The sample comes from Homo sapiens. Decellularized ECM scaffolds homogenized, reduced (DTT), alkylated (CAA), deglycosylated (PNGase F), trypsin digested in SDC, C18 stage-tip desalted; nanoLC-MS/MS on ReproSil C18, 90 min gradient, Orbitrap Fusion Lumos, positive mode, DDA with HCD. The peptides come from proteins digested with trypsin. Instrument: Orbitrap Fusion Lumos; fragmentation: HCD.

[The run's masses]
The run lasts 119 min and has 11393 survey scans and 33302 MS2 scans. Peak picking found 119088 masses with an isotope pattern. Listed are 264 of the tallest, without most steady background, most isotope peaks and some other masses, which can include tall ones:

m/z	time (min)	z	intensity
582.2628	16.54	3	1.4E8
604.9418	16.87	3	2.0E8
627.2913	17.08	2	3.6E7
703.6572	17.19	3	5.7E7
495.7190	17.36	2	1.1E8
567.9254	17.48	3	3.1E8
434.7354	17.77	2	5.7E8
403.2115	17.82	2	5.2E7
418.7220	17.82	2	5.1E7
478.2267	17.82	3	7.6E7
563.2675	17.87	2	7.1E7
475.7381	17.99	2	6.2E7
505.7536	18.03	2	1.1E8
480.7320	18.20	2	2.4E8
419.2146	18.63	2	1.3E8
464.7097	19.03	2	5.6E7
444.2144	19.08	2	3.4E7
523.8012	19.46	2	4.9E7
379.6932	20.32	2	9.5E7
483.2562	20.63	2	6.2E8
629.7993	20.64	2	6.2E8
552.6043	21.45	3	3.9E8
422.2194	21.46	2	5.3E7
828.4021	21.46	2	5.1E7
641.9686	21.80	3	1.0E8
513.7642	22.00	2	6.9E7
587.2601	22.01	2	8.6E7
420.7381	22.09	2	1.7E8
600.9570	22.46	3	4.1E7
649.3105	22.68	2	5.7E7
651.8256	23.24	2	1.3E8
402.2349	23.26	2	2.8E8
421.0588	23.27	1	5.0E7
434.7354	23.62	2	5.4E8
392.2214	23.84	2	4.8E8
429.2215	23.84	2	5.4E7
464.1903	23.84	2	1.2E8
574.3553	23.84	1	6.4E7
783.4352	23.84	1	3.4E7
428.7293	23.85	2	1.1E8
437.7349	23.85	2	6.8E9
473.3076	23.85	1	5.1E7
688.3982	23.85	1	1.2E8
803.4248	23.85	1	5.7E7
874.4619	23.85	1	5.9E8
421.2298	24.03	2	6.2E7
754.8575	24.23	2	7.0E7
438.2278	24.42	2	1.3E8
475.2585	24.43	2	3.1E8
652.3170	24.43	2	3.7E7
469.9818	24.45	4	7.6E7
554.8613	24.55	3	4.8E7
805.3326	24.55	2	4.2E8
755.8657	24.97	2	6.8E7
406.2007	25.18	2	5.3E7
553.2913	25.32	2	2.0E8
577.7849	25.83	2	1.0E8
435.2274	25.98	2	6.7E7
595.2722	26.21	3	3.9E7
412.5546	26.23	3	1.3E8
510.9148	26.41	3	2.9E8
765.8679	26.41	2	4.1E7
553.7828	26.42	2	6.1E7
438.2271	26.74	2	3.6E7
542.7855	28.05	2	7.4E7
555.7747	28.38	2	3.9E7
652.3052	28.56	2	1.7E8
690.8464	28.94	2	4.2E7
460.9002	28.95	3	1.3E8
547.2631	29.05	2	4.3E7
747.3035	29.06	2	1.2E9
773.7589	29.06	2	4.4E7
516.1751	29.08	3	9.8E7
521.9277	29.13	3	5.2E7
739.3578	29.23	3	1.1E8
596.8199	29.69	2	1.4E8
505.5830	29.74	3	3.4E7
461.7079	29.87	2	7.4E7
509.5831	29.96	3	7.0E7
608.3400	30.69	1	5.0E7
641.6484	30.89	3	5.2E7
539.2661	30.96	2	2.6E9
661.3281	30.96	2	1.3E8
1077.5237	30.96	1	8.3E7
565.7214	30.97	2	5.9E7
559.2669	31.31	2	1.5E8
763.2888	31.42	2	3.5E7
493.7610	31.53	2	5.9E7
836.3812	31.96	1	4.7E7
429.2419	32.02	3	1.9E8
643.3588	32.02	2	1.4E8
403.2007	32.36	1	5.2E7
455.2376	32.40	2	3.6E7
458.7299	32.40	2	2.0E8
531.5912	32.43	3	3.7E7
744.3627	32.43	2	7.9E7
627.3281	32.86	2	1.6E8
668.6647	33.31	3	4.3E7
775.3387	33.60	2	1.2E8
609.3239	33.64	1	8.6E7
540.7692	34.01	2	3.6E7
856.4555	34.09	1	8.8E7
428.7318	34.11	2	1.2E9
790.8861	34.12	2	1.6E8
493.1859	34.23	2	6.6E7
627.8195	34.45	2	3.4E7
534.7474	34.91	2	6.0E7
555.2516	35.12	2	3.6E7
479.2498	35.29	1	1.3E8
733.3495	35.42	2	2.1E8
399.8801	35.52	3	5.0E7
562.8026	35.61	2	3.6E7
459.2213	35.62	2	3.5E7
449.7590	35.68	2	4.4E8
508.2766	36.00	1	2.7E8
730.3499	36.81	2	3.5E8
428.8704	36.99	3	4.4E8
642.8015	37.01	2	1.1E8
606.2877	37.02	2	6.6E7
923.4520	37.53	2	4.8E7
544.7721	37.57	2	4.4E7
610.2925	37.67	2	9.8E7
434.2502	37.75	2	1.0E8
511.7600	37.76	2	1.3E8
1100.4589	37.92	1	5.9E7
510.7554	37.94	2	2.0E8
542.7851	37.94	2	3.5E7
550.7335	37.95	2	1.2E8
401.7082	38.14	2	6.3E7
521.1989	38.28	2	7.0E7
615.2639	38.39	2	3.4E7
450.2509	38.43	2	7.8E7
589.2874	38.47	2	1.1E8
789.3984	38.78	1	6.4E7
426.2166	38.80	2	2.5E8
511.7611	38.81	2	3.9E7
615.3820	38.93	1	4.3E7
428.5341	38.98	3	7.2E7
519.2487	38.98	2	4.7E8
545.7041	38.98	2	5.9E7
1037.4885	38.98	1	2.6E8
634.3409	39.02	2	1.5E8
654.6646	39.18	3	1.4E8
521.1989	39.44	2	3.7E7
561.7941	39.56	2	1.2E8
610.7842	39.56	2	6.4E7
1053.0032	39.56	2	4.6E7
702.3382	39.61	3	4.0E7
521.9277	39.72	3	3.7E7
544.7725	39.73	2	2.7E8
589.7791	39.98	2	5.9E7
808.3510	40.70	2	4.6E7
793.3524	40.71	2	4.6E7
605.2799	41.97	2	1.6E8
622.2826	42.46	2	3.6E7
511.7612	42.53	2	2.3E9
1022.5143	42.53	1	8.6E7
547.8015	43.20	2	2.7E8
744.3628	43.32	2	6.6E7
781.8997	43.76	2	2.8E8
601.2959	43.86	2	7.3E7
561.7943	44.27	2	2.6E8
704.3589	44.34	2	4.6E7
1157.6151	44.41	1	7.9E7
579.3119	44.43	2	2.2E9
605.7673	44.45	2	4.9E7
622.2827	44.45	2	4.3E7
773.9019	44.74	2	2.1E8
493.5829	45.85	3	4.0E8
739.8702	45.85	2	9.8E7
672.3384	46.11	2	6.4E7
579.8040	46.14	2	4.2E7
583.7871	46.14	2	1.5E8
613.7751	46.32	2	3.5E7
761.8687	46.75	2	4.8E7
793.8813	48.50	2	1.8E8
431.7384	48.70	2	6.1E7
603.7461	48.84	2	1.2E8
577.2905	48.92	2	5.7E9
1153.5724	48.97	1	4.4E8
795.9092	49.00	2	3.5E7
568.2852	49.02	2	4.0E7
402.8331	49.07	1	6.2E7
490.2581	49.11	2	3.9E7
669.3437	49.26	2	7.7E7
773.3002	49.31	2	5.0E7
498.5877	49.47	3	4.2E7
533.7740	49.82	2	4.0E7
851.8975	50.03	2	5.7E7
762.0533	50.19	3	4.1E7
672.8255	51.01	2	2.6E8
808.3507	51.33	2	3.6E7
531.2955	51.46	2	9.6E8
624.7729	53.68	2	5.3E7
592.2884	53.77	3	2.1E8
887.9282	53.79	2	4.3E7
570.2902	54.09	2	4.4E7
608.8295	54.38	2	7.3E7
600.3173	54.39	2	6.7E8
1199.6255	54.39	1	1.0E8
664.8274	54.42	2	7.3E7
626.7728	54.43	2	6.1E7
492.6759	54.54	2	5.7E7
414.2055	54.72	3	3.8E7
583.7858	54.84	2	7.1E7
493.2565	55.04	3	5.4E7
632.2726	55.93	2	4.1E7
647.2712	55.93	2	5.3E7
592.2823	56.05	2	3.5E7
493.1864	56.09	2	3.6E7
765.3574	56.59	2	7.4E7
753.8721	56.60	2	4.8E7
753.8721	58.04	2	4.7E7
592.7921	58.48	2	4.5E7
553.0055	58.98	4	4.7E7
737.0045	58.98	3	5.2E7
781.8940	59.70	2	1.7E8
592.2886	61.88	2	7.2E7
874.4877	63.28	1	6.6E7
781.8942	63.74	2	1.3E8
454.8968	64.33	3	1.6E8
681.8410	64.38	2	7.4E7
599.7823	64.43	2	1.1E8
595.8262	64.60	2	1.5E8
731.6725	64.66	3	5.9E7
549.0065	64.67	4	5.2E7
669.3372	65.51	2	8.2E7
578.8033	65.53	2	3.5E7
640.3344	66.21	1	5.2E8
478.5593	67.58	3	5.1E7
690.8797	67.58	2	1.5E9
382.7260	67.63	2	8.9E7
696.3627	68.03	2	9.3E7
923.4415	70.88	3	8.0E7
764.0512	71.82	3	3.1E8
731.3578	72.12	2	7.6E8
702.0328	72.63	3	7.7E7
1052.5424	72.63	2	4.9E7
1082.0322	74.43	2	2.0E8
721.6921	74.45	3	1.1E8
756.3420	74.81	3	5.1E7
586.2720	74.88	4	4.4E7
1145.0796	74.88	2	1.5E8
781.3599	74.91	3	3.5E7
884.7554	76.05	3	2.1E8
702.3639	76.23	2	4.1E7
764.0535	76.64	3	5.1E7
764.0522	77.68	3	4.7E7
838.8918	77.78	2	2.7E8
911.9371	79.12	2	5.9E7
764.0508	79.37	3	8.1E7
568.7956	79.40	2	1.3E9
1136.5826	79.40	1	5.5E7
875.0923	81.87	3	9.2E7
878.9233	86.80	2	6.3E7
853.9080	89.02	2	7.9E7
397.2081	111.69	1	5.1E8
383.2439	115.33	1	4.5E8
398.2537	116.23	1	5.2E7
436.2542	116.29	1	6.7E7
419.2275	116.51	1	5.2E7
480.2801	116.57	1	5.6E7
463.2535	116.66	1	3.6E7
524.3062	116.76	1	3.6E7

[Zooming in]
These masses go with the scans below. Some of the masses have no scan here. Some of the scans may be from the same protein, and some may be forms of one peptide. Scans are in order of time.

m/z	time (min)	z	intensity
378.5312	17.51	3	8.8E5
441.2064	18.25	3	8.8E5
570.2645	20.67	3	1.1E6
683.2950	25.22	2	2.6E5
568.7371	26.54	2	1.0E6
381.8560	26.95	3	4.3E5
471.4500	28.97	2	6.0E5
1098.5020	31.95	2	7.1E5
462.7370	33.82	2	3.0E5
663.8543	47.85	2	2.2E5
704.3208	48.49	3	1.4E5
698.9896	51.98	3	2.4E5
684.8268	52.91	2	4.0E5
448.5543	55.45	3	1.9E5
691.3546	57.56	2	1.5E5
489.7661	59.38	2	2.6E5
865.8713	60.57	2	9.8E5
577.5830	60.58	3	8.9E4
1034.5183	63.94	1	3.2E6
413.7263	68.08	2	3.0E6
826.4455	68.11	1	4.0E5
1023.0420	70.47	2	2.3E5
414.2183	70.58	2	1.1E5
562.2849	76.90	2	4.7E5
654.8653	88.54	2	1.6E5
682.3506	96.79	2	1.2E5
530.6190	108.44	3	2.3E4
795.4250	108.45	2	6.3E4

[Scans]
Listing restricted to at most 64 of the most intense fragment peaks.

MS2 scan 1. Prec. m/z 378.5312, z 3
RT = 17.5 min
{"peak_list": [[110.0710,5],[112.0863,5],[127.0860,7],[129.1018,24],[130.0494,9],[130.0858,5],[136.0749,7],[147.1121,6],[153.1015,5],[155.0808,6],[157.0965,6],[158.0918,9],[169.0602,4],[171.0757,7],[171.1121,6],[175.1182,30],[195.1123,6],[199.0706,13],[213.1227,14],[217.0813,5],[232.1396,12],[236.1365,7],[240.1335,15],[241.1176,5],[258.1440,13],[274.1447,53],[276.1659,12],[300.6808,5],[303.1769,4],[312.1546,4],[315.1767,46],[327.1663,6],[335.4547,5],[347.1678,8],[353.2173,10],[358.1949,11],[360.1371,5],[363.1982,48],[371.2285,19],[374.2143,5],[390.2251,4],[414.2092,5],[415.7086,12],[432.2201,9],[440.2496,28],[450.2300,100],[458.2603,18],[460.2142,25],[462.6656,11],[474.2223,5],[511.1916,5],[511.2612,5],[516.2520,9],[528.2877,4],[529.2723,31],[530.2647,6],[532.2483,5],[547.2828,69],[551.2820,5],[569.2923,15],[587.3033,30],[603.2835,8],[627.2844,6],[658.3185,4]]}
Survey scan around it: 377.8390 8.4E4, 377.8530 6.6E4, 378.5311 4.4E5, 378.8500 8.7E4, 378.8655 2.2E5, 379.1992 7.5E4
Interpretation: KELSEPSSTR
Confidence: near certain
From: Carbamoyl-phosphate synthase [ammonia], mitochondrial (CPS1, P31327)
Interpreted peaks:
  175.12 y1
  276.17 y2
  363.20 y3
  450.23 y4
  547.28 y5
  274.14 y5^2+
  258.14 b2
  371.23 b3
  458.26 b4
  587.30 b5
  158.09 y1-NH3
  432.22 y4-H2O
  529.27 y5-H2O
  658.32 y6-H2O
  240.13 b2-H2O
  241.12 b2-NH3
  353.22 b3-H2O
  440.25 b4-H2O
  569.29 b5-H2O
  199.07 internal SE-H2O
  217.08 internal SE
  112.09 imm R-NH3

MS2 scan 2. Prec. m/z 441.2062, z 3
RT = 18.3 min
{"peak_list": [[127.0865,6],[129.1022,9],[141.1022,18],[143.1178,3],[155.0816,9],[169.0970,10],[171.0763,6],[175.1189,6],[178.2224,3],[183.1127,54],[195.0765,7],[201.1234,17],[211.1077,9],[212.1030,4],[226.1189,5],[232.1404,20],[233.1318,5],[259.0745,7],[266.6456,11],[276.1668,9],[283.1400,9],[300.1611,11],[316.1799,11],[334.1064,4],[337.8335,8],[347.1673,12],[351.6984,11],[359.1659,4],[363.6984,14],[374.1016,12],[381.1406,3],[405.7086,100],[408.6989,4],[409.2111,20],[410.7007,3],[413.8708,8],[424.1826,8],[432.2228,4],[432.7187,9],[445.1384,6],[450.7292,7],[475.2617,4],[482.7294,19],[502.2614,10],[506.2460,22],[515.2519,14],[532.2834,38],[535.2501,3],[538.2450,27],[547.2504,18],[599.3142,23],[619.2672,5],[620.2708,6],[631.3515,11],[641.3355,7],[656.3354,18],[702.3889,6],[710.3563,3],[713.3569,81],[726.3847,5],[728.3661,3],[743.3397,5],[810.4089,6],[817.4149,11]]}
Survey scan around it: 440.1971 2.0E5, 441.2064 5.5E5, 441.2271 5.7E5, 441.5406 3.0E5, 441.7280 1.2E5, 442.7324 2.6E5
Interpretation: EVEM[Oxidation]DAVGKDGR
Confidence: near certain
From: Carbamoyl-phosphate synthase [ammonia], mitochondrial (CPS1, P31327)
Interpreted peaks:
  175.12 y1
  232.14 y2
  347.17 y3
  475.26 y4
  532.28 y5
  266.65 y5^2+
  631.35 y6
  316.18 y6^2+
  702.39 y7
  351.70 y7^2+
  817.41 y8
  409.21 y8^2+
  482.73 y9^2+
  547.25 y10^2+
  515.25 y5-NH3
  450.73 y9-CH4SO^2+
  538.25 y10-H2O^2+
  211.11 b2-H2O
  201.12 a2
  334.11 internal M[Oxidation]DA

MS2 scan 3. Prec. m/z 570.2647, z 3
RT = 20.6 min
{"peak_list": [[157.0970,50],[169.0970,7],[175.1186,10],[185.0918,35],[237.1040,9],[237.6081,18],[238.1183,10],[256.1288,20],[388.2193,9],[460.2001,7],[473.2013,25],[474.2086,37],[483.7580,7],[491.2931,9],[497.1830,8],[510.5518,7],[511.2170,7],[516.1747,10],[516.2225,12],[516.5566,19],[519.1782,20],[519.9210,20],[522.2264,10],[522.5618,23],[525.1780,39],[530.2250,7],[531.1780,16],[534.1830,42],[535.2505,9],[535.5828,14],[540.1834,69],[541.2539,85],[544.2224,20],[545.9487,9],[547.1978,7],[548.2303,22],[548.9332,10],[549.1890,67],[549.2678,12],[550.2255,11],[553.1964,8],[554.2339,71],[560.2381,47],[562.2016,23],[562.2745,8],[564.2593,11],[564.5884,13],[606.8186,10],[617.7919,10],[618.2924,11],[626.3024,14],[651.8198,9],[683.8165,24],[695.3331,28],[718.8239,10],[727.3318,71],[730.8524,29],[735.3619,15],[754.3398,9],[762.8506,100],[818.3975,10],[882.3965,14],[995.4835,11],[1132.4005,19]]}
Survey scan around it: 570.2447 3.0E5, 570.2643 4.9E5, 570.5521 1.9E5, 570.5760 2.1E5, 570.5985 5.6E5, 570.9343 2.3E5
Interpretation: SPASDQQLM[Oxidation]EDKTSR
Confidence: near certain
From: All-trans-retinol dehydrogenase [NAD(+)] ADH4 (ADH4, P08319)
Interpreted peaks:
  175.12 y1
  491.29 y4
  735.36 y6
  882.40 y7
  995.48 y8
  562.27 y9^2+
  626.30 y10^2+
  683.82 y11^2+
  727.33 y12^2+
  762.85 y13^2+
  541.25 y14^3+
  185.09 b2
  256.13 b3
  818.40 y7-CH4SO
  617.79 y10-NH3^2+
  651.82 y11-CH4SO^2+
  695.33 y12-CH4SO^2+
  718.82 y12-NH3^2+
  730.85 y13-CH4SO^2+
  754.34 y13-NH3^2+
  238.12 b3-H2O
  157.10 a2
  548.93 precursor-CH4SO^3+
  564.26 precursor-H2O^3+
  564.59 precursor-NH3^3+
  549.27 precursor-CH4SO^3+ iso1
  618.29 y10-NH3^2+ iso1

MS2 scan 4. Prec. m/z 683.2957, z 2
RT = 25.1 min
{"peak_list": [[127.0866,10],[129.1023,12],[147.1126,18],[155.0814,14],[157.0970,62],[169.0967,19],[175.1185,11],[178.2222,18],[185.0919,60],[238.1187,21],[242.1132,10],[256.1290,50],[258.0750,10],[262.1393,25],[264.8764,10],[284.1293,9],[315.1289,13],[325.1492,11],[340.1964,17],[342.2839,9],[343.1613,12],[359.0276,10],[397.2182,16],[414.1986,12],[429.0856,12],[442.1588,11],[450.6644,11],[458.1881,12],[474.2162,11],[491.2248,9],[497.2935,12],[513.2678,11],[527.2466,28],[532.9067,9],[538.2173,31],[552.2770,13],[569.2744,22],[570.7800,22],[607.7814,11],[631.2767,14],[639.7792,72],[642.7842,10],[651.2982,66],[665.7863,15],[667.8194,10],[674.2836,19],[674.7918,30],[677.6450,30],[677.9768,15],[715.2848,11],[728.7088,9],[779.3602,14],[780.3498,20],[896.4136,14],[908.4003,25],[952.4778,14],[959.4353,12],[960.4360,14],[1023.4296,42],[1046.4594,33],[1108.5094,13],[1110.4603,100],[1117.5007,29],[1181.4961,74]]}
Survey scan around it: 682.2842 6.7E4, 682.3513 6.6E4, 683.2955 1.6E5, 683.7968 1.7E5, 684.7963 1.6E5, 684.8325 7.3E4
Interpretation: SPASDQ[Deamidated]QLM[Oxidation]EDK
Confidence: likely
Competing matches: SPASDQQ[Deamidated]LM[Oxidation]EDK - long shot
The peaks do not settle the modification site.
From: All-trans-retinol dehydrogenase [NAD(+)] ADH4 (ADH4, P08319)
Interpreted peaks for the first candidate:
  147.11 y1
  262.14 y2
  538.22 y4
  651.30 y5
  779.36 y6
  908.40 y7
  1023.43 y8
  1110.46 y9
  1181.50 y10
  639.78 y11^2+
  185.09 b2
  256.13 b3
  343.16 b4
  458.19 b5
  715.28 b7
  129.10 y1-H2O
  474.22 y4-CH4SO
  959.44 y8-CH4SO
  1046.46 y9-CH4SO
  1117.50 y10-CH4SO
  607.78 y11-CH4SO^2+
  238.12 b3-H2O
  325.15 b4-H2O
  157.10 a2
  674.28 precursor-H2O^2+
  169.10 internal PA
  960.44 y8-CH4SO iso1

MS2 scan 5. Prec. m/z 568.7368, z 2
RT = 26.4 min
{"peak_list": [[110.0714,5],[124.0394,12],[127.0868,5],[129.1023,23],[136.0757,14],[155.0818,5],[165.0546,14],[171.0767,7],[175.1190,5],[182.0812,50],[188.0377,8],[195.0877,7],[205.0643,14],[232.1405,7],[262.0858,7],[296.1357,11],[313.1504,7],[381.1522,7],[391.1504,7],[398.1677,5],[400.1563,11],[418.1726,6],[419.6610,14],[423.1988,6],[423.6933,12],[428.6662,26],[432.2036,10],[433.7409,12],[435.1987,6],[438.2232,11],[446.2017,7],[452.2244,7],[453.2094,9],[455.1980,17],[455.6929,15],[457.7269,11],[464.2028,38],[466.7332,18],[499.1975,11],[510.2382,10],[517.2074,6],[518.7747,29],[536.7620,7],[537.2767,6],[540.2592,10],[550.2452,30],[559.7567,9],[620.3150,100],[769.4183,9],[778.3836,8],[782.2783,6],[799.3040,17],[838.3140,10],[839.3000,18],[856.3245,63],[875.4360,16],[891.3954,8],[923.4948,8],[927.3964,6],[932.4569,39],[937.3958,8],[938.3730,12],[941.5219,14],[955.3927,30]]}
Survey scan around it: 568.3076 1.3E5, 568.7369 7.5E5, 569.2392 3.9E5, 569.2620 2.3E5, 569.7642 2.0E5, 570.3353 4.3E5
Interpretation: QDHP[Oxidation]SSMGVY
Confidence: long shot
Competing matches: QDHPSSM[Oxidation]GVY - long shot
The peaks do not settle the modification site.
From: RNA-binding protein EWS (EWSR1, Q01844), if the peptide is right
Interpreted peaks for the first candidate:
  182.08 y1
  381.15 b3
  799.30 b7
  400.16 b7^2+
  856.32 b8
  428.67 b8^2+
  955.39 b9
  782.28 b7-NH3
  391.15 b7-H2O^2+
  838.31 b8-H2O
  839.30 b8-NH3
  419.66 b8-H2O^2+
  938.37 b9-NH3
  927.40 a9
  110.07 imm H
  136.08 imm Y

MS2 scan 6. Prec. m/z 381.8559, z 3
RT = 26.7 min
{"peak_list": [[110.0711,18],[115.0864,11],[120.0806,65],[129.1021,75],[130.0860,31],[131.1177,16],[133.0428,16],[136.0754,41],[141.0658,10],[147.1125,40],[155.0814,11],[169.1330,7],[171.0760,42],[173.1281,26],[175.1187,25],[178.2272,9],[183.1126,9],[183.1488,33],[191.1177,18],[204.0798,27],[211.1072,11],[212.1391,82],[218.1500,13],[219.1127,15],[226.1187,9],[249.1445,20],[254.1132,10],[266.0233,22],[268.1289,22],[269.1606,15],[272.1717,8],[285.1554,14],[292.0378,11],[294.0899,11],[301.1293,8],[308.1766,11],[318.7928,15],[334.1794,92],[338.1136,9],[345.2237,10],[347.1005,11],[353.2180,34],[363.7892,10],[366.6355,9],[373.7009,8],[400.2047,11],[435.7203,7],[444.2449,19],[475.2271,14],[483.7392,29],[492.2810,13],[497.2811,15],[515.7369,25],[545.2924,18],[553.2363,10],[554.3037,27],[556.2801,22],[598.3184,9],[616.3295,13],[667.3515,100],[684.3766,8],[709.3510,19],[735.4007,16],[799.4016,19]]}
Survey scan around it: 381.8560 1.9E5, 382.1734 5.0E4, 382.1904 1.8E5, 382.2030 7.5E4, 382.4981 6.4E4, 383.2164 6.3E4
Interpretation: IC[Carbamidomethyl]AN[Deamidated]KYM[Oxidation]VK
Confidence: near certain
From: Large ribosomal subunit protein uL16 (RPL10, P27635) (or a close relative)
Interpreted peaks:
  147.11 y1
  556.28 y4
  684.38 y5
  799.40 y6
  400.20 y6^2+
  435.72 y7^2+
  515.74 y8^2+
  129.10 y1-H2O
  130.09 y1-NH3
  492.28 y4-CH4SO
  667.35 y5-NH3
  334.18 y5-NH3^2+
  735.40 y6-CH4SO
  483.74 y8-CH4SO^2+
  347.10 internal C[Carbamidomethyl]AN[Deamidated]
  133.04 imm C(cam)
  136.08 imm Y

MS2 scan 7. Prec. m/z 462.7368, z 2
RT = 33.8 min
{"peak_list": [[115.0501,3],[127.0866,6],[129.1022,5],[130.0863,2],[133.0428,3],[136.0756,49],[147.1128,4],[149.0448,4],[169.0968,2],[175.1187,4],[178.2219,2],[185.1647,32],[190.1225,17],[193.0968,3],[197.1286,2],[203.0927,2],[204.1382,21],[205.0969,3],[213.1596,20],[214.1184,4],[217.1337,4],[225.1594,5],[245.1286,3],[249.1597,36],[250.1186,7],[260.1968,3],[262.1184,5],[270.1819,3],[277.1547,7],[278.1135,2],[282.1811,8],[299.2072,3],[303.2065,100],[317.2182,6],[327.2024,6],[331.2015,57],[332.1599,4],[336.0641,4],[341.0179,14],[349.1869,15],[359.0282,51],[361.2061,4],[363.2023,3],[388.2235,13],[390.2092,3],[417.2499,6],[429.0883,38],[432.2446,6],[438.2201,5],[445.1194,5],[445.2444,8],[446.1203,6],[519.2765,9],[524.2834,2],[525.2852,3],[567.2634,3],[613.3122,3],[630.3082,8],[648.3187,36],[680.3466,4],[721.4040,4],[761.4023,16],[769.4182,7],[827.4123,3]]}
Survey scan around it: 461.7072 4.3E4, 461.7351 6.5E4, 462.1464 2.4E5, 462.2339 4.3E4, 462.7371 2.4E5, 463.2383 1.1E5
Interpretation: YLESN[Deamidated]GIK
Confidence: near certain
From: Carbamoyl-phosphate synthase [ammonia], mitochondrial (CPS1, P31327)
Interpreted peaks:
  147.11 y1
  260.20 y2
  317.22 y3
  432.24 y4
  519.28 y5
  648.32 y6
  761.40 y7
  277.15 b2
  129.10 y1-H2O
  130.09 y1-NH3
  299.21 y3-H2O
  630.31 y6-H2O
  249.16 a2
  136.08 imm Y

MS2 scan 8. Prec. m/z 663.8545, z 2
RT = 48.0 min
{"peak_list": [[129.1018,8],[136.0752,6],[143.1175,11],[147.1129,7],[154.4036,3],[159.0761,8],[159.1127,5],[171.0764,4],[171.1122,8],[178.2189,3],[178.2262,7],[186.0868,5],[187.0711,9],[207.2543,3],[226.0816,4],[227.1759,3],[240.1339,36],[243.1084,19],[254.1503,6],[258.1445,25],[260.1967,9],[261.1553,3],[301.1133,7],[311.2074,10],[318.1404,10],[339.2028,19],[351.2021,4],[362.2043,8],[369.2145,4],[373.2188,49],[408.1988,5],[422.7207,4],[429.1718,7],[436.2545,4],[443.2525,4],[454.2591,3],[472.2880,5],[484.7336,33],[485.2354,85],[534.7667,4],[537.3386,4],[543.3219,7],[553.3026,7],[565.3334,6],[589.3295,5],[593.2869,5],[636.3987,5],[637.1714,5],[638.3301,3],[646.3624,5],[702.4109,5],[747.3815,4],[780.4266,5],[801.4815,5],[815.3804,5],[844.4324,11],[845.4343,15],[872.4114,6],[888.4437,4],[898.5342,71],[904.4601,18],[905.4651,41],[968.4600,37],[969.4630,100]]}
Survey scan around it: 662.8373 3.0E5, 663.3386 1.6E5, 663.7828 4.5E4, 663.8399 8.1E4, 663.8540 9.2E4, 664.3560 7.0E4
Interpretation: GQ[Deamidated]NQPVLNITNK
Confidence: likely
Competing matches: GQN[Deamidated]QPVLNITNK - long shot
The peaks do not settle the modification site.
From: Carbamoyl-phosphate synthase [ammonia], mitochondrial (CPS1, P31327)
Interpreted peaks for the first candidate:
  147.11 y1
  261.16 y2
  362.20 y3
  589.33 y5
  702.41 y6
  801.48 y7
  898.53 y8
  187.07 b2
  301.11 b3
  429.17 b4
  129.10 y1-H2O
  159.08 a2

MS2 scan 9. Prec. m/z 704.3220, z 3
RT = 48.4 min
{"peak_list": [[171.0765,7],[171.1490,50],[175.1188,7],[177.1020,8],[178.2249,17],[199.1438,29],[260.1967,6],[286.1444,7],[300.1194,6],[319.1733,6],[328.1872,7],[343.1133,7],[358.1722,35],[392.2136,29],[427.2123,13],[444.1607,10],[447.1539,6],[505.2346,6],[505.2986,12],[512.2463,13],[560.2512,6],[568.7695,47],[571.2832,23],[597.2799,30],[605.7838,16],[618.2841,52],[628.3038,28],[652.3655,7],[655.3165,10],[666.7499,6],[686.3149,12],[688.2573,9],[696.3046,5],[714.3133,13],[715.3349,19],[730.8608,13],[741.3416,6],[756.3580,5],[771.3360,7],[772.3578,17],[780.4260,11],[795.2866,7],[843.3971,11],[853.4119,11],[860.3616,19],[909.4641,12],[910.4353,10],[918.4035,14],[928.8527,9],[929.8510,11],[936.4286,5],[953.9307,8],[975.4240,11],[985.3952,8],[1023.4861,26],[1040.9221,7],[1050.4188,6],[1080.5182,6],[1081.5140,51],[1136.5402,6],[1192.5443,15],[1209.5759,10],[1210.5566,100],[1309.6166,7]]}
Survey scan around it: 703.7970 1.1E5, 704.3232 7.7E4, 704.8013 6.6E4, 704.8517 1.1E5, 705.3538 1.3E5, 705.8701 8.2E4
Interpretation: GFP[Oxidation]GEM[Oxidation]GPIGP[Oxidation]P[Oxidation]GPQGPP[Oxidation]GER
Confidence: likely
From: Collagen alpha-1(X) chain (COL10A1, Q03692), if the peptide is right
Interpreted peaks:
  175.12 y1
  571.28 y5
  286.14 y5^2+
  628.30 y6
  756.36 y7
  853.41 y8
  427.21 y8^2+
  910.44 y9
  1023.49 y10
  512.25 y10^2+
  1136.54 y11
  568.77 y11^2+
  597.28 y12^2+
  730.86 y15^2+
  953.93 y19^2+
  918.40 b9
  975.42 b10
  560.25 y11-NH3^2+
  177.10 a2
  300.12 internal P[Oxidation]GE
  447.15 internal P[Oxidation]GEM[Oxidation]

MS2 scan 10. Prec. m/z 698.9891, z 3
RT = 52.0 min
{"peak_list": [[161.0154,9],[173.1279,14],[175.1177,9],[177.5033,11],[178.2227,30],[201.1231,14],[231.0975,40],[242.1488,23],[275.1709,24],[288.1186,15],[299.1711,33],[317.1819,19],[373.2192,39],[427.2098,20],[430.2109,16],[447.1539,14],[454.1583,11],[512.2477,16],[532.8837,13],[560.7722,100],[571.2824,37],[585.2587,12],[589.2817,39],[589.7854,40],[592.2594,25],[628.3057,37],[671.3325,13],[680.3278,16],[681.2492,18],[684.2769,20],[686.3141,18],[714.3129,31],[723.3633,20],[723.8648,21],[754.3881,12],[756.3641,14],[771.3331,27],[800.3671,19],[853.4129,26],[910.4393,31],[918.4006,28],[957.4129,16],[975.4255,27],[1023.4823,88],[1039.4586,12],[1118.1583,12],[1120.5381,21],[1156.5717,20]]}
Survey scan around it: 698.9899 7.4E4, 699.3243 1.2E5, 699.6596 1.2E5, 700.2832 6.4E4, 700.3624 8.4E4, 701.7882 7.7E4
Interpretation: GFP[Oxidation]GEM[Oxidation]GPIGPP[Oxidation]GPQGPP[Oxidation]GER
Confidence: long shot
Competing matches: GFP[Oxidation]GEMGP[Oxidation]IGPP[Oxidation]GPQGPP[Oxidation]GER - long shot
The peaks do not settle the modification site.
From: Collagen alpha-1(X) chain (COL10A1, Q03692), if the peptide is right
Interpreted peaks for the first candidate:
  175.12 y1
  571.28 y5
  628.31 y6
  756.36 y7
  853.41 y8
  427.21 y8^2+
  910.44 y9
  1023.48 y10
  512.25 y10^2+
  1120.54 y11
  560.77 y11^2+
  589.28 y12^2+
  918.40 b9
  975.43 b10
  957.41 b10-H2O
  447.15 internal P[Oxidation]GEM[Oxidation]
  589.79 y12^2+ iso1

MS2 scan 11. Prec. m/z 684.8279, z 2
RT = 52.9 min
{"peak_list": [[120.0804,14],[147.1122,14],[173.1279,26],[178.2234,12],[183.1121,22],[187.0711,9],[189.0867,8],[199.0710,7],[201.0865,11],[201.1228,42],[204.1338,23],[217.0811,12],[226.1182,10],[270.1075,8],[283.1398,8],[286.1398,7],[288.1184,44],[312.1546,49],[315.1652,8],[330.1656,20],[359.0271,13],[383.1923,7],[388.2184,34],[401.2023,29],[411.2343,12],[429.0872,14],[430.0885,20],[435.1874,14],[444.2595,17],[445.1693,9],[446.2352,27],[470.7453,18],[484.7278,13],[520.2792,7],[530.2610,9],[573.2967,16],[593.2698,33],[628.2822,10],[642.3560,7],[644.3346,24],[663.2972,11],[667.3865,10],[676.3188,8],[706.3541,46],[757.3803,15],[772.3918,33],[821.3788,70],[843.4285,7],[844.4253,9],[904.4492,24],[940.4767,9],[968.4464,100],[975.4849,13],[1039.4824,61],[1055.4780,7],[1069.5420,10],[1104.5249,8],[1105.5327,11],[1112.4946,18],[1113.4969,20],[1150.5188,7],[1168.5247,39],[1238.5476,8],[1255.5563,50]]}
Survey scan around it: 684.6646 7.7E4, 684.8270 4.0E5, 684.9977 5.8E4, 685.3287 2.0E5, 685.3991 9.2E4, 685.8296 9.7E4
Interpretation: ISEAFDLM[Oxidation]NQGK
Confidence: near certain
From: All-trans-retinol dehydrogenase [NAD(+)] ADH4 (ADH4, P08319)
Interpreted peaks:
  147.11 y1
  204.13 y2
  446.24 y4
  593.27 y5
  706.35 y6
  821.38 y7
  968.45 y8
  484.73 y8^2+
  1039.48 y9
  1168.52 y10
  1255.56 y11
  628.28 y11^2+
  201.12 b2
  330.17 b3
  401.20 b4
  663.30 b6
  315.17 y3-NH3
  642.36 y6-CH4SO
  757.38 y7-CH4SO
  904.45 y8-CH4SO
  975.48 y9-CH4SO
  1104.52 y10-CH4SO
  1150.52 y10-H2O
  183.11 b2-H2O
  312.15 b3-H2O
  383.19 b4-H2O
  530.26 b5-H2O
  173.13 a2
  189.09 internal SE-CO
  199.07 internal SE-H2O
  201.09 internal EA
  217.08 internal SE
  270.11 internal SEA-H2O
  288.12 internal SEA
  435.19 internal SEAF
  120.08 imm F
  1105.53 y10-CH4SO iso1

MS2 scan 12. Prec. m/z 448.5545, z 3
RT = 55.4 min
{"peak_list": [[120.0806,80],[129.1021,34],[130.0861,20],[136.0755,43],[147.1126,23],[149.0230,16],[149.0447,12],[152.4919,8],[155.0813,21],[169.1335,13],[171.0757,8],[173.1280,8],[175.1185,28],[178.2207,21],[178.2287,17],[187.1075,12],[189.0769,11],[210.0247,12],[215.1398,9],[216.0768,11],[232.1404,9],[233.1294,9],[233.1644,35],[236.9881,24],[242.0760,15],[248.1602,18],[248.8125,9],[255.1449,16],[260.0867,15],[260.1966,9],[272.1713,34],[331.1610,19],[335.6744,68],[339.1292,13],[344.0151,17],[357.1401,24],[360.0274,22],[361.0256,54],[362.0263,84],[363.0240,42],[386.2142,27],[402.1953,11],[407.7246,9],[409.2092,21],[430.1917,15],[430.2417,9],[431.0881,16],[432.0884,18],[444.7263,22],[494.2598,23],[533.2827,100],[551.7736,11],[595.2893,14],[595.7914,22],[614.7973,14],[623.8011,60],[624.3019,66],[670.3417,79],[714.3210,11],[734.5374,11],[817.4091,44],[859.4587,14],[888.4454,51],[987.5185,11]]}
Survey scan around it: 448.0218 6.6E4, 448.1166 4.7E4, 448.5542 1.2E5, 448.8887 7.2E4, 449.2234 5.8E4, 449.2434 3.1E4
Interpretation: PGSDVAFHFNPR
Confidence: near certain
From: Galectin-4 (LGALS4, P56470)
Interpreted peaks:
  175.12 y1
  272.17 y2
  386.21 y3
  533.28 y4
  670.34 y5
  335.67 y5^2+
  817.41 y6
  409.21 y6^2+
  888.45 y7
  444.73 y7^2+
  987.52 y8
  494.26 y8^2+
  551.77 y9^2+
  595.29 y10^2+
  623.80 y11^2+
  155.08 b2
  357.14 b4
  255.14 y2-NH3
  614.80 y11-H2O^2+
  339.13 b4-H2O
  242.08 internal GSD-H2O
  260.09 internal GSD
  120.08 imm F
  624.30 y11^2+ iso1

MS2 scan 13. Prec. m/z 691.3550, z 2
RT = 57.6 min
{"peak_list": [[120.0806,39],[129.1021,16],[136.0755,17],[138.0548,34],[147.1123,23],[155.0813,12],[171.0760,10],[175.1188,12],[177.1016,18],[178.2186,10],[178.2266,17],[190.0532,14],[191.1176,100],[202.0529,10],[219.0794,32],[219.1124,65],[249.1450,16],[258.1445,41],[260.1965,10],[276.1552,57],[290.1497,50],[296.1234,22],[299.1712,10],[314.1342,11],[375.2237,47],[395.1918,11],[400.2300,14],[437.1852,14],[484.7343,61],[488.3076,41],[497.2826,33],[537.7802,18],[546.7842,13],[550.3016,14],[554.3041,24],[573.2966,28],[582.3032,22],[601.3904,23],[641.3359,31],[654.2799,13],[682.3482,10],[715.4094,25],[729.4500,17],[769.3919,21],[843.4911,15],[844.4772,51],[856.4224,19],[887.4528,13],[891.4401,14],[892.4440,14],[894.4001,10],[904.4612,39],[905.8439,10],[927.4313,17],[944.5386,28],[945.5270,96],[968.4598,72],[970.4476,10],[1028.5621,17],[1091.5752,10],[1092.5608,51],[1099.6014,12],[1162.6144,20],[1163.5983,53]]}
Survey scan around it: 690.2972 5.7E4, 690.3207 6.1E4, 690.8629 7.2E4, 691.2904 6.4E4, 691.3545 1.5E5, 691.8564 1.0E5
Interpretation: AFAM[Oxidation]TN[Deamidated]QILVEK
Confidence: very likely
From: Carbamoyl-phosphate synthase [ammonia], mitochondrial (CPS1, P31327)
Interpreted peaks:
  147.11 y1
  276.16 y2
  375.22 y3
  488.31 y4
  601.39 y5
  729.45 y6
  844.48 y7
  945.53 y8
  1092.56 y9
  546.78 y9^2+
  1163.60 y10
  582.30 y10^2+
  219.11 b2
  290.15 b3
  437.19 b4
  894.40 b8
  129.10 y1-H2O
  258.14 y2-H2O
  1028.56 y9-CH4SO
  537.78 y9-H2O^2+
  1099.60 y10-CH4SO
  550.30 y10-CH4SO^2+
  573.30 y10-H2O^2+
  191.12 a2
  682.35 precursor-H2O^2+
  219.08 internal AM[Oxidation]
  120.08 imm F

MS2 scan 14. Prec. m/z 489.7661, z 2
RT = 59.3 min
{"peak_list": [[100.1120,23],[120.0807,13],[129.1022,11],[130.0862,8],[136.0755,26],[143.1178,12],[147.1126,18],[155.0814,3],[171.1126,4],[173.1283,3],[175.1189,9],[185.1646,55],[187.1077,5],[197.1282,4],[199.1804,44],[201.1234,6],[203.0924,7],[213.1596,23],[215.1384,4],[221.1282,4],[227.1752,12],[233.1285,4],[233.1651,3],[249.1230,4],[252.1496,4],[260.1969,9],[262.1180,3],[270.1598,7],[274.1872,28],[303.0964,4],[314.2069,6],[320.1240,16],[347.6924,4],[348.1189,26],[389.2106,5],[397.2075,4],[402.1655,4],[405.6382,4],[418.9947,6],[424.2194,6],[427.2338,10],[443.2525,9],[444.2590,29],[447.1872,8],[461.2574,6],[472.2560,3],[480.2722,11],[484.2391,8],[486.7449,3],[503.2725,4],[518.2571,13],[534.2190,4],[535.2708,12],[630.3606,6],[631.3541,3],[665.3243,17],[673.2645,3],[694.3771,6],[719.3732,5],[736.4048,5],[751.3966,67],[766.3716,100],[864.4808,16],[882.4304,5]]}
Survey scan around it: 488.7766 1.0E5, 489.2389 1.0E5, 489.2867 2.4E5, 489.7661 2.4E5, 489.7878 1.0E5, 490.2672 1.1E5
Interpretation: LVTFEN[Deamidated]VR
Confidence: near certain
From: Protein transport protein Sec31A (SEC31A, O94979)
Interpreted peaks:
  175.12 y1
  274.19 y2
  389.21 y3
  518.26 y4
  665.32 y5
  766.37 y6
  213.16 b2
  314.21 b3
  424.22 y7-H2O^2+
  185.16 a2
  120.08 imm F

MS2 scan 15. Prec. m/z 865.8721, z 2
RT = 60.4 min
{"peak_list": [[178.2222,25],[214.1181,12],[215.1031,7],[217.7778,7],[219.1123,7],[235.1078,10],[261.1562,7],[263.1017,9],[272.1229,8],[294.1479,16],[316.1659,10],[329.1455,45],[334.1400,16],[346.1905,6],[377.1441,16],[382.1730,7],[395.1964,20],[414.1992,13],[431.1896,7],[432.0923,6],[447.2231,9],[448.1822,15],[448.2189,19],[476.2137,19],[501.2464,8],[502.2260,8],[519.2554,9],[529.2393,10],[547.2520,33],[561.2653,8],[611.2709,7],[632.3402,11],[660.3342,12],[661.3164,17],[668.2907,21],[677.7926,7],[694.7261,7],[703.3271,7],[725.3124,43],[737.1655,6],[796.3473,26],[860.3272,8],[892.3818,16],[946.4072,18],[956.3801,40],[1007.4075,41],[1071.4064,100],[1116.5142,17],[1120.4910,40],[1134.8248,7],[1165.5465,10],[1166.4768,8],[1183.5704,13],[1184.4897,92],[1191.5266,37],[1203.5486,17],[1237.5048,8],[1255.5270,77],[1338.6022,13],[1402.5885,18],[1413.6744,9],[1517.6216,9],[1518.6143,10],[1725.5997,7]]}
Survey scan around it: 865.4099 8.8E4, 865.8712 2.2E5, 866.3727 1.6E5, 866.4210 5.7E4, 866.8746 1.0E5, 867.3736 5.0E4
Interpretation: GGVDFALDC[Carbamidomethyl]AGGSETM[Oxidation]K
Confidence: near certain
From: All-trans-retinol dehydrogenase [NAD(+)] ADH4 (ADH4, P08319)
Interpreted peaks:
  294.15 y2
  395.20 y3
  611.27 y5
  668.29 y6
  725.31 y7
  796.35 y8
  956.38 y9
  1071.41 y10
  1184.49 y11
  1255.53 y12
  1402.59 y13
  1517.62 y14
  214.12 b3
  329.15 b4
  476.21 b5
  547.25 b6
  660.33 b7
  661.32 y7-CH4SO
  892.38 y9-CH4SO
  1007.41 y10-CH4SO
  1120.49 y11-CH4SO
  1166.48 y11-H2O
  1191.53 y12-CH4SO
  1338.60 y13-CH4SO
  529.24 b6-H2O
  448.22 a5
  519.26 a6
  632.34 a7
  215.10 internal VD
  219.11 internal FA
  235.11 internal DF-CO
  263.10 internal DF
  272.12 internal GVD
  334.14 internal DFA
  447.22 internal DFAL
  1518.61 y14 iso1

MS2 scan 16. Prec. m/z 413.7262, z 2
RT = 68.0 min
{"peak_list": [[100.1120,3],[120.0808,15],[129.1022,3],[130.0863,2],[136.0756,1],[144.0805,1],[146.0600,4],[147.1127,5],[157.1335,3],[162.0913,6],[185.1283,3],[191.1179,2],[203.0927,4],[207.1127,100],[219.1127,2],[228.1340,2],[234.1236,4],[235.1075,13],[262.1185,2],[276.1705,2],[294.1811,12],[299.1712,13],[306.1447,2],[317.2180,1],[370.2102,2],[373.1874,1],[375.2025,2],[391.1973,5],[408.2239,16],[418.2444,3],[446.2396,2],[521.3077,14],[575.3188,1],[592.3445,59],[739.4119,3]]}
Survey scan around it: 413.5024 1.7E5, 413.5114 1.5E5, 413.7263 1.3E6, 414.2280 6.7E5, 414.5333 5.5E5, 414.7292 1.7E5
Interpretation: SFAINFK
Confidence: near certain
From: Galectin-4 (LGALS4, P56470)
Interpreted peaks:
  147.11 y1
  294.18 y2
  408.22 y3
  521.31 y4
  592.34 y5
  739.41 y6
  370.21 y6^2+
  235.11 b2
  306.14 b3
  129.10 y1-H2O
  130.09 y1-NH3
  276.17 y2-H2O
  391.20 y3-NH3
  575.32 y5-NH3
  207.11 a2
  157.13 internal AI-CO
  185.13 internal AI
  191.12 internal FA-CO
  219.11 internal FA
  228.13 internal IN
  234.12 internal NF-CO
  262.12 internal NF
  299.17 internal AIN
  375.20 internal INF
  446.24 internal FAIN
  120.08 imm F

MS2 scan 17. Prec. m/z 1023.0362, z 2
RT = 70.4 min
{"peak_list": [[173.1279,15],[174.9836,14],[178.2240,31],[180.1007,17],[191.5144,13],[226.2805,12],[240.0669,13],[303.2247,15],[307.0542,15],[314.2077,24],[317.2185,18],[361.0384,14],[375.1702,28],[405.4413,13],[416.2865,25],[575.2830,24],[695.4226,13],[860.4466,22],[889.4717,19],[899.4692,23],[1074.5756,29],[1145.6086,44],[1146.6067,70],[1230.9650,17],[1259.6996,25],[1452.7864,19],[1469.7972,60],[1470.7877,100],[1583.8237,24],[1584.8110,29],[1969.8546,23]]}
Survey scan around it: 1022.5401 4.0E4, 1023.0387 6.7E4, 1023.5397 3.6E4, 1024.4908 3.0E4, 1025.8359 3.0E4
Interpretation: TVLM[Oxidation]NPNIASVQTN[Deamidated]EVGLK
Confidence: long shot
Competing matches: TVLM[Oxidation]NPNIASVQ[Deamidated]TNEVGLK - long shot; TVLM[Oxidation]NPNIASVQTNEVGLK isolated at M+1 - long shot
From: Carbamoyl-phosphate synthase [ammonia], mitochondrial (CPS1, P31327)
Interpreted peaks for the first candidate:
  317.22 y3
  416.29 y4
  889.47 y8
  1146.61 y11
  1259.70 y12
  1470.79 y14
  1584.81 y15
  314.21 b3
  575.28 b5
  899.47 b8
  1452.79 y14-H2O
  173.13 a2
  375.17 internal LM[Oxidation]N

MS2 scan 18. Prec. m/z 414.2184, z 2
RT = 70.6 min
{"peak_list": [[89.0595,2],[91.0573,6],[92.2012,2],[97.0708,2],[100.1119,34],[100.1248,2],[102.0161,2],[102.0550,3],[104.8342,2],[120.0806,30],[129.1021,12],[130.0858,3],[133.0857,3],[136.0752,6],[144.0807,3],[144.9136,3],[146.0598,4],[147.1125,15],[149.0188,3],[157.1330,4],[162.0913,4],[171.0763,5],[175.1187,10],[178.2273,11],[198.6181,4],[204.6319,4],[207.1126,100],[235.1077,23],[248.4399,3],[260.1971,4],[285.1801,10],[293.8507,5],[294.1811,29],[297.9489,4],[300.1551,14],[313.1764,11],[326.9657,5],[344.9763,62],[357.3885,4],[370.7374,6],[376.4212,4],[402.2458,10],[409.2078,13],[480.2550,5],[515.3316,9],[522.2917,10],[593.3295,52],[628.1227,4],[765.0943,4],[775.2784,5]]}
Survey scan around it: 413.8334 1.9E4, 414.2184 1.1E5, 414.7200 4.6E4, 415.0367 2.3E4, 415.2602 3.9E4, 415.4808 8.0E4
Compared with scan 16, the neutral mass is about 0.98 Da heavier. Recurring here: that scan's b2, y1 and y2. Shifted by that mass: that scan's y3 to 409.21, y4 to 522.29, y5 to 593.33.
Interpretation: SFAIN[Deamidated]FK
Confidence: near certain
From: Galectin-4 (LGALS4, P56470)
Interpreted peaks:
  147.11 y1
  294.18 y2
  409.21 y3
  522.29 y4
  593.33 y5
  235.11 b2
  129.10 y1-H2O
  130.09 y1-NH3
  207.11 a2
  300.16 internal AIN[Deamidated]
  120.08 imm F

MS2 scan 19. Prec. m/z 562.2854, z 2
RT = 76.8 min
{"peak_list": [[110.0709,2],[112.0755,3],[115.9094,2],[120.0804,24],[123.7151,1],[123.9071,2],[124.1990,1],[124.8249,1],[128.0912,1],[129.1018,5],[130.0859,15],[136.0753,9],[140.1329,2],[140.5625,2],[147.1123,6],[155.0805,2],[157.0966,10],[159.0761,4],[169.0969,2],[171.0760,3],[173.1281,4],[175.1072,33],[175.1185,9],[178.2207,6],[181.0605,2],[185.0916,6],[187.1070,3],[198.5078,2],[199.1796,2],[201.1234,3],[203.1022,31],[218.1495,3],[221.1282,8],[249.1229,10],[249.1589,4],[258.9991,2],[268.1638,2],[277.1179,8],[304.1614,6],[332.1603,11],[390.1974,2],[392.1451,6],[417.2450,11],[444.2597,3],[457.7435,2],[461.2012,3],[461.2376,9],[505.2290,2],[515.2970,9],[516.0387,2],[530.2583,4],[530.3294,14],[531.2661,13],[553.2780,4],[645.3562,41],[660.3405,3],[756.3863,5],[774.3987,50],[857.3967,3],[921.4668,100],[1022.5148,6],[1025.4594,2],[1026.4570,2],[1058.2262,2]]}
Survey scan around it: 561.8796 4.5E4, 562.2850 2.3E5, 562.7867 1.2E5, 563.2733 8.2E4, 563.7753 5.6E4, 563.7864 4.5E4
Interpretation: TTFEDLIQ[Deamidated]R
Confidence: near certain
From: Protein transport protein Sec31A (SEC31A, O94979)
Interpreted peaks:
  175.12 y1
  304.16 y2
  417.25 y3
  530.33 y4
  645.36 y5
  774.40 y6
  921.47 y7
  461.24 y7^2+
  1022.51 y8
  203.10 b2
  756.39 y6-H2O
  185.09 b2-H2O
  332.16 b3-H2O
  461.20 b4-H2O
  175.11 a2
  553.28 precursor-H2O^2+
  221.13 internal TF-CO
  249.12 internal TF
  277.12 internal FE
  392.15 internal FED
  505.23 internal FEDL
  120.08 imm F

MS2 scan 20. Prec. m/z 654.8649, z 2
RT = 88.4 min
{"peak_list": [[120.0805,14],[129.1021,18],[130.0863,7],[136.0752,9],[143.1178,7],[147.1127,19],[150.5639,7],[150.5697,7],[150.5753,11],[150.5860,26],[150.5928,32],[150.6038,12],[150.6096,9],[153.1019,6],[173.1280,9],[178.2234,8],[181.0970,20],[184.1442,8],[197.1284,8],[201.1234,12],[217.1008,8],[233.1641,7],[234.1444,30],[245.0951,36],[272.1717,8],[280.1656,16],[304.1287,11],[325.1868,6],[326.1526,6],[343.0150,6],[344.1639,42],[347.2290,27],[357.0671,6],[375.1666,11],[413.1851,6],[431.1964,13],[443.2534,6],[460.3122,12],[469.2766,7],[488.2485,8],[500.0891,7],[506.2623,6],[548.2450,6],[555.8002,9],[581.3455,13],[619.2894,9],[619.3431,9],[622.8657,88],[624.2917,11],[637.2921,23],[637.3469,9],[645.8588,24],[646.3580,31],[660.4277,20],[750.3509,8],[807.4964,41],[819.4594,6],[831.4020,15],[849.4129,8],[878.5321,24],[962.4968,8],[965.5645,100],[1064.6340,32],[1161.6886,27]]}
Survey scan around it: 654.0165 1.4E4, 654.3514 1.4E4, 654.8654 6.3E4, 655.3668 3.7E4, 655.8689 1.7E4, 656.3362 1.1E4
Interpretation: M[Oxidation]PVSAFTVILSK
Confidence: near certain
From: Collagen alpha-1(X) chain (COL10A1, Q03692)
Interpreted peaks:
  147.11 y1
  234.14 y2
  347.23 y3
  460.31 y4
  660.43 y6
  807.50 y7
  878.53 y8
  965.56 y9
  1064.63 y10
  1161.69 y11
  581.35 y11^2+
  245.10 b2
  344.16 b3
  431.20 b4
  750.35 b7
  849.41 b8
  962.50 b9
  129.10 y1-H2O
  130.09 y1-NH3
  181.10 b2-CH4SO
  280.17 b3-CH4SO
  326.15 b3-H2O
  413.19 b4-H2O
  831.40 b8-H2O
  217.10 a2
  622.87 precursor-CH4SO^2+
  645.86 precursor-H2O^2+
  173.13 internal TV-CO
  197.13 internal PV
  201.12 internal TV
  120.08 imm F
  646.36 precursor-H2O^2+ iso1

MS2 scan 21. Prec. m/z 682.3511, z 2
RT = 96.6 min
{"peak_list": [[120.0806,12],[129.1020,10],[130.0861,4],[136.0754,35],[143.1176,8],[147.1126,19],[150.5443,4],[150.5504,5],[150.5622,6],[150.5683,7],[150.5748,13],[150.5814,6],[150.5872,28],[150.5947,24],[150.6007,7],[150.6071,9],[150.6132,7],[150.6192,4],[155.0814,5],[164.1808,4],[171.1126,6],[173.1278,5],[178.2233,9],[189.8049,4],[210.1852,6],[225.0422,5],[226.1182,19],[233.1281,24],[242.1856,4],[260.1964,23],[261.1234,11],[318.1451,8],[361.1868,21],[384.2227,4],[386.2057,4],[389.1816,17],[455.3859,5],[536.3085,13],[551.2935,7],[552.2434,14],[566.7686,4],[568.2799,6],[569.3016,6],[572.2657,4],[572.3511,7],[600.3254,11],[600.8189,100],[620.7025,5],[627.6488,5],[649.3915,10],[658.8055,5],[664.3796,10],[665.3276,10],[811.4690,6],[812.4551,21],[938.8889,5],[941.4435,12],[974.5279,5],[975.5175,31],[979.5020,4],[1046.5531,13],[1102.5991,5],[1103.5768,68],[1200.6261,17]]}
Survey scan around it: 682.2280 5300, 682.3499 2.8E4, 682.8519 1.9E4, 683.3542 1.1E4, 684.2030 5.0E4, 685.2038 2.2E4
Interpretation: YPGAYYIFQ[Deamidated]IK
Confidence: near certain
From: Fibulin-5 (FBLN5, Q9UBX5)
Interpreted peaks:
  147.11 y1
  260.20 y2
  536.31 y4
  649.39 y5
  812.46 y6
  975.52 y7
  1046.55 y8
  1103.58 y9
  1200.63 y10
  600.82 y10^2+
  261.12 b2
  318.15 b3
  389.18 b4
  552.24 b5
  129.10 y1-H2O
  130.09 y1-NH3
  242.19 y2-H2O
  233.13 a2
  361.19 a4
  155.08 internal PG
  226.12 internal PGA
  665.33 internal PGAYYI
  120.08 imm F
  136.08 imm Y

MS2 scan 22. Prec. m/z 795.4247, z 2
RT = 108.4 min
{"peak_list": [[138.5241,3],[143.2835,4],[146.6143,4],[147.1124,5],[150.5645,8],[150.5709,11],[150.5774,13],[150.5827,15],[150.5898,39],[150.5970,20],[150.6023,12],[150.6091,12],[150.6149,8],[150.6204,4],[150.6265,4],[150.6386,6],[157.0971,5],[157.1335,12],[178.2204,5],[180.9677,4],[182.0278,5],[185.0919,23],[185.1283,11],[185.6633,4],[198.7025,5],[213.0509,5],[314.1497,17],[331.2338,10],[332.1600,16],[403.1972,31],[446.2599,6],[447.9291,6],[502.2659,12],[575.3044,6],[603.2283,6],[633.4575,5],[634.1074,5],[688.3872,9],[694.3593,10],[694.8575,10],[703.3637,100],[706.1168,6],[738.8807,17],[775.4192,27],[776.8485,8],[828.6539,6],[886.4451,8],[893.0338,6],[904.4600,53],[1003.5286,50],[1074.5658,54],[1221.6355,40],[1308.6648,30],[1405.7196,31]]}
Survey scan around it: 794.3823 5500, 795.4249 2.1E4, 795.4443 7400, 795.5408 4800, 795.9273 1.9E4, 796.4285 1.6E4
Interpretation: IAPSFAVESIEDALK
Confidence: near certain
From: Carbamoyl-phosphate synthase [ammonia], mitochondrial (CPS1, P31327)
Interpreted peaks:
  147.11 y1
  331.23 y3
  446.26 y4
  575.30 y5
  688.39 y6
  775.42 y7
  904.46 y8
  1003.53 y9
  502.27 y9^2+
  1074.57 y10
  1221.64 y11
  1308.66 y12
  1405.72 y13
  703.36 y13^2+
  738.88 y14^2+
  185.13 b2
  886.45 y8-H2O
  694.36 y13-H2O^2+
  157.13 a2
  157.10 internal PS-CO
  185.09 internal PS
  314.15 internal PSF-H2O
  332.16 internal PSF
  403.20 internal APSF
  694.86 y13-H2O^2+ iso1

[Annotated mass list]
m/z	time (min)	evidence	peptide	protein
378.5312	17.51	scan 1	KELSEPSSTR	CPS1
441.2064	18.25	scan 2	EVEM[Oxidation]DAVGKDGR	CPS1
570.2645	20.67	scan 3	SPASDQQLM[Oxidation]EDKTSR	ADH4
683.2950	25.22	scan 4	SPASDQ[Deamidated]QLM[Oxidation]EDK (site uncertain)	ADH4
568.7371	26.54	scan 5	QDHP[Oxidation]SSMGVY (only a guess)	EWSR1, if the peptide is right
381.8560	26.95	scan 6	IC[Carbamidomethyl]AN[Deamidated]KYM[Oxidation]VK	RPL10 (or a close relative)
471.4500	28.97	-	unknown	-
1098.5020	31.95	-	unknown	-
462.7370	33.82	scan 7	YLESN[Deamidated]GIK	CPS1
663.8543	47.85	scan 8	GQ[Deamidated]NQPVLNITNK (site uncertain)	CPS1
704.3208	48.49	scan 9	GFP[Oxidation]GEM[Oxidation]GPIGP[Oxidation]P[Oxidation]GPQGPP[Oxidation]GER (uncertain)	COL10A1, if the peptide is right
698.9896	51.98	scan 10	GFP[Oxidation]GEM[Oxidation]GPIGPP[Oxidation]GPQGPP[Oxidation]GER (only a guess)	COL10A1, if the peptide is right
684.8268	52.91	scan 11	ISEAFDLM[Oxidation]NQGK	ADH4
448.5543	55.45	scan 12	PGSDVAFHFNPR	LGALS4
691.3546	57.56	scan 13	AFAM[Oxidation]TN[Deamidated]QILVEK	CPS1
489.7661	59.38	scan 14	LVTFEN[Deamidated]VR	SEC31A
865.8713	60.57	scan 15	GGVDFALDC[Carbamidomethyl]AGGSETM[Oxidation]K	ADH4
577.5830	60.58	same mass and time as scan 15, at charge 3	GGVDFALDC[Carbamidomethyl]AGGSETM[Oxidation]K	ADH4
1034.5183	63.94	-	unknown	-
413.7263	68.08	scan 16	SFAINFK	LGALS4
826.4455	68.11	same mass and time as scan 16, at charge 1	SFAINFK	LGALS4
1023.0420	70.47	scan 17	TVLM[Oxidation]NPNIASVQTN[Deamidated]EVGLK (modification uncertain)	CPS1
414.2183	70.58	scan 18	SFAIN[Deamidated]FK	LGALS4
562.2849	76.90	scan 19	TTFEDLIQ[Deamidated]R	SEC31A
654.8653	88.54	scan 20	M[Oxidation]PVSAFTVILSK	COL10A1
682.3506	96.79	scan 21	YPGAYYIFQ[Deamidated]IK	FBLN5
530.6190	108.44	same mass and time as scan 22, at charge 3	IAPSFAVESIEDALK	CPS1
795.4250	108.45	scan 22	IAPSFAVESIEDALK	CPS1

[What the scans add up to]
- Scans 1, 2, 7, 8, 13, 17 and 22: 7 peptides of Carbamoyl-phosphate synthase [ammonia], mitochondrial (CPS1, P31327). These scans cover residues 120-127, 317-328, 459-477, 561-575, 613-624, 841-850 and 1175-1186 of its 1500 residues.
- Scans 3, 4, 11 and 15: 4 peptides of All-trans-retinol dehydrogenase [NAD(+)] ADH4 (ADH4, P08319). These scans cover residues 121-135, 266-282 and 361-372 of its 380 residues.
- Scans 12, 16 and 18: 2 peptides of Galectin-4 (LGALS4, P56470). These scans cover residues 56-67 and 220-226 of its 323 residues.
- Scans 14 and 19: 2 peptides of Protein transport protein Sec31A (SEC31A, O94979). These scans cover residues 404-411 and 1121-1129 of its 1220 residues.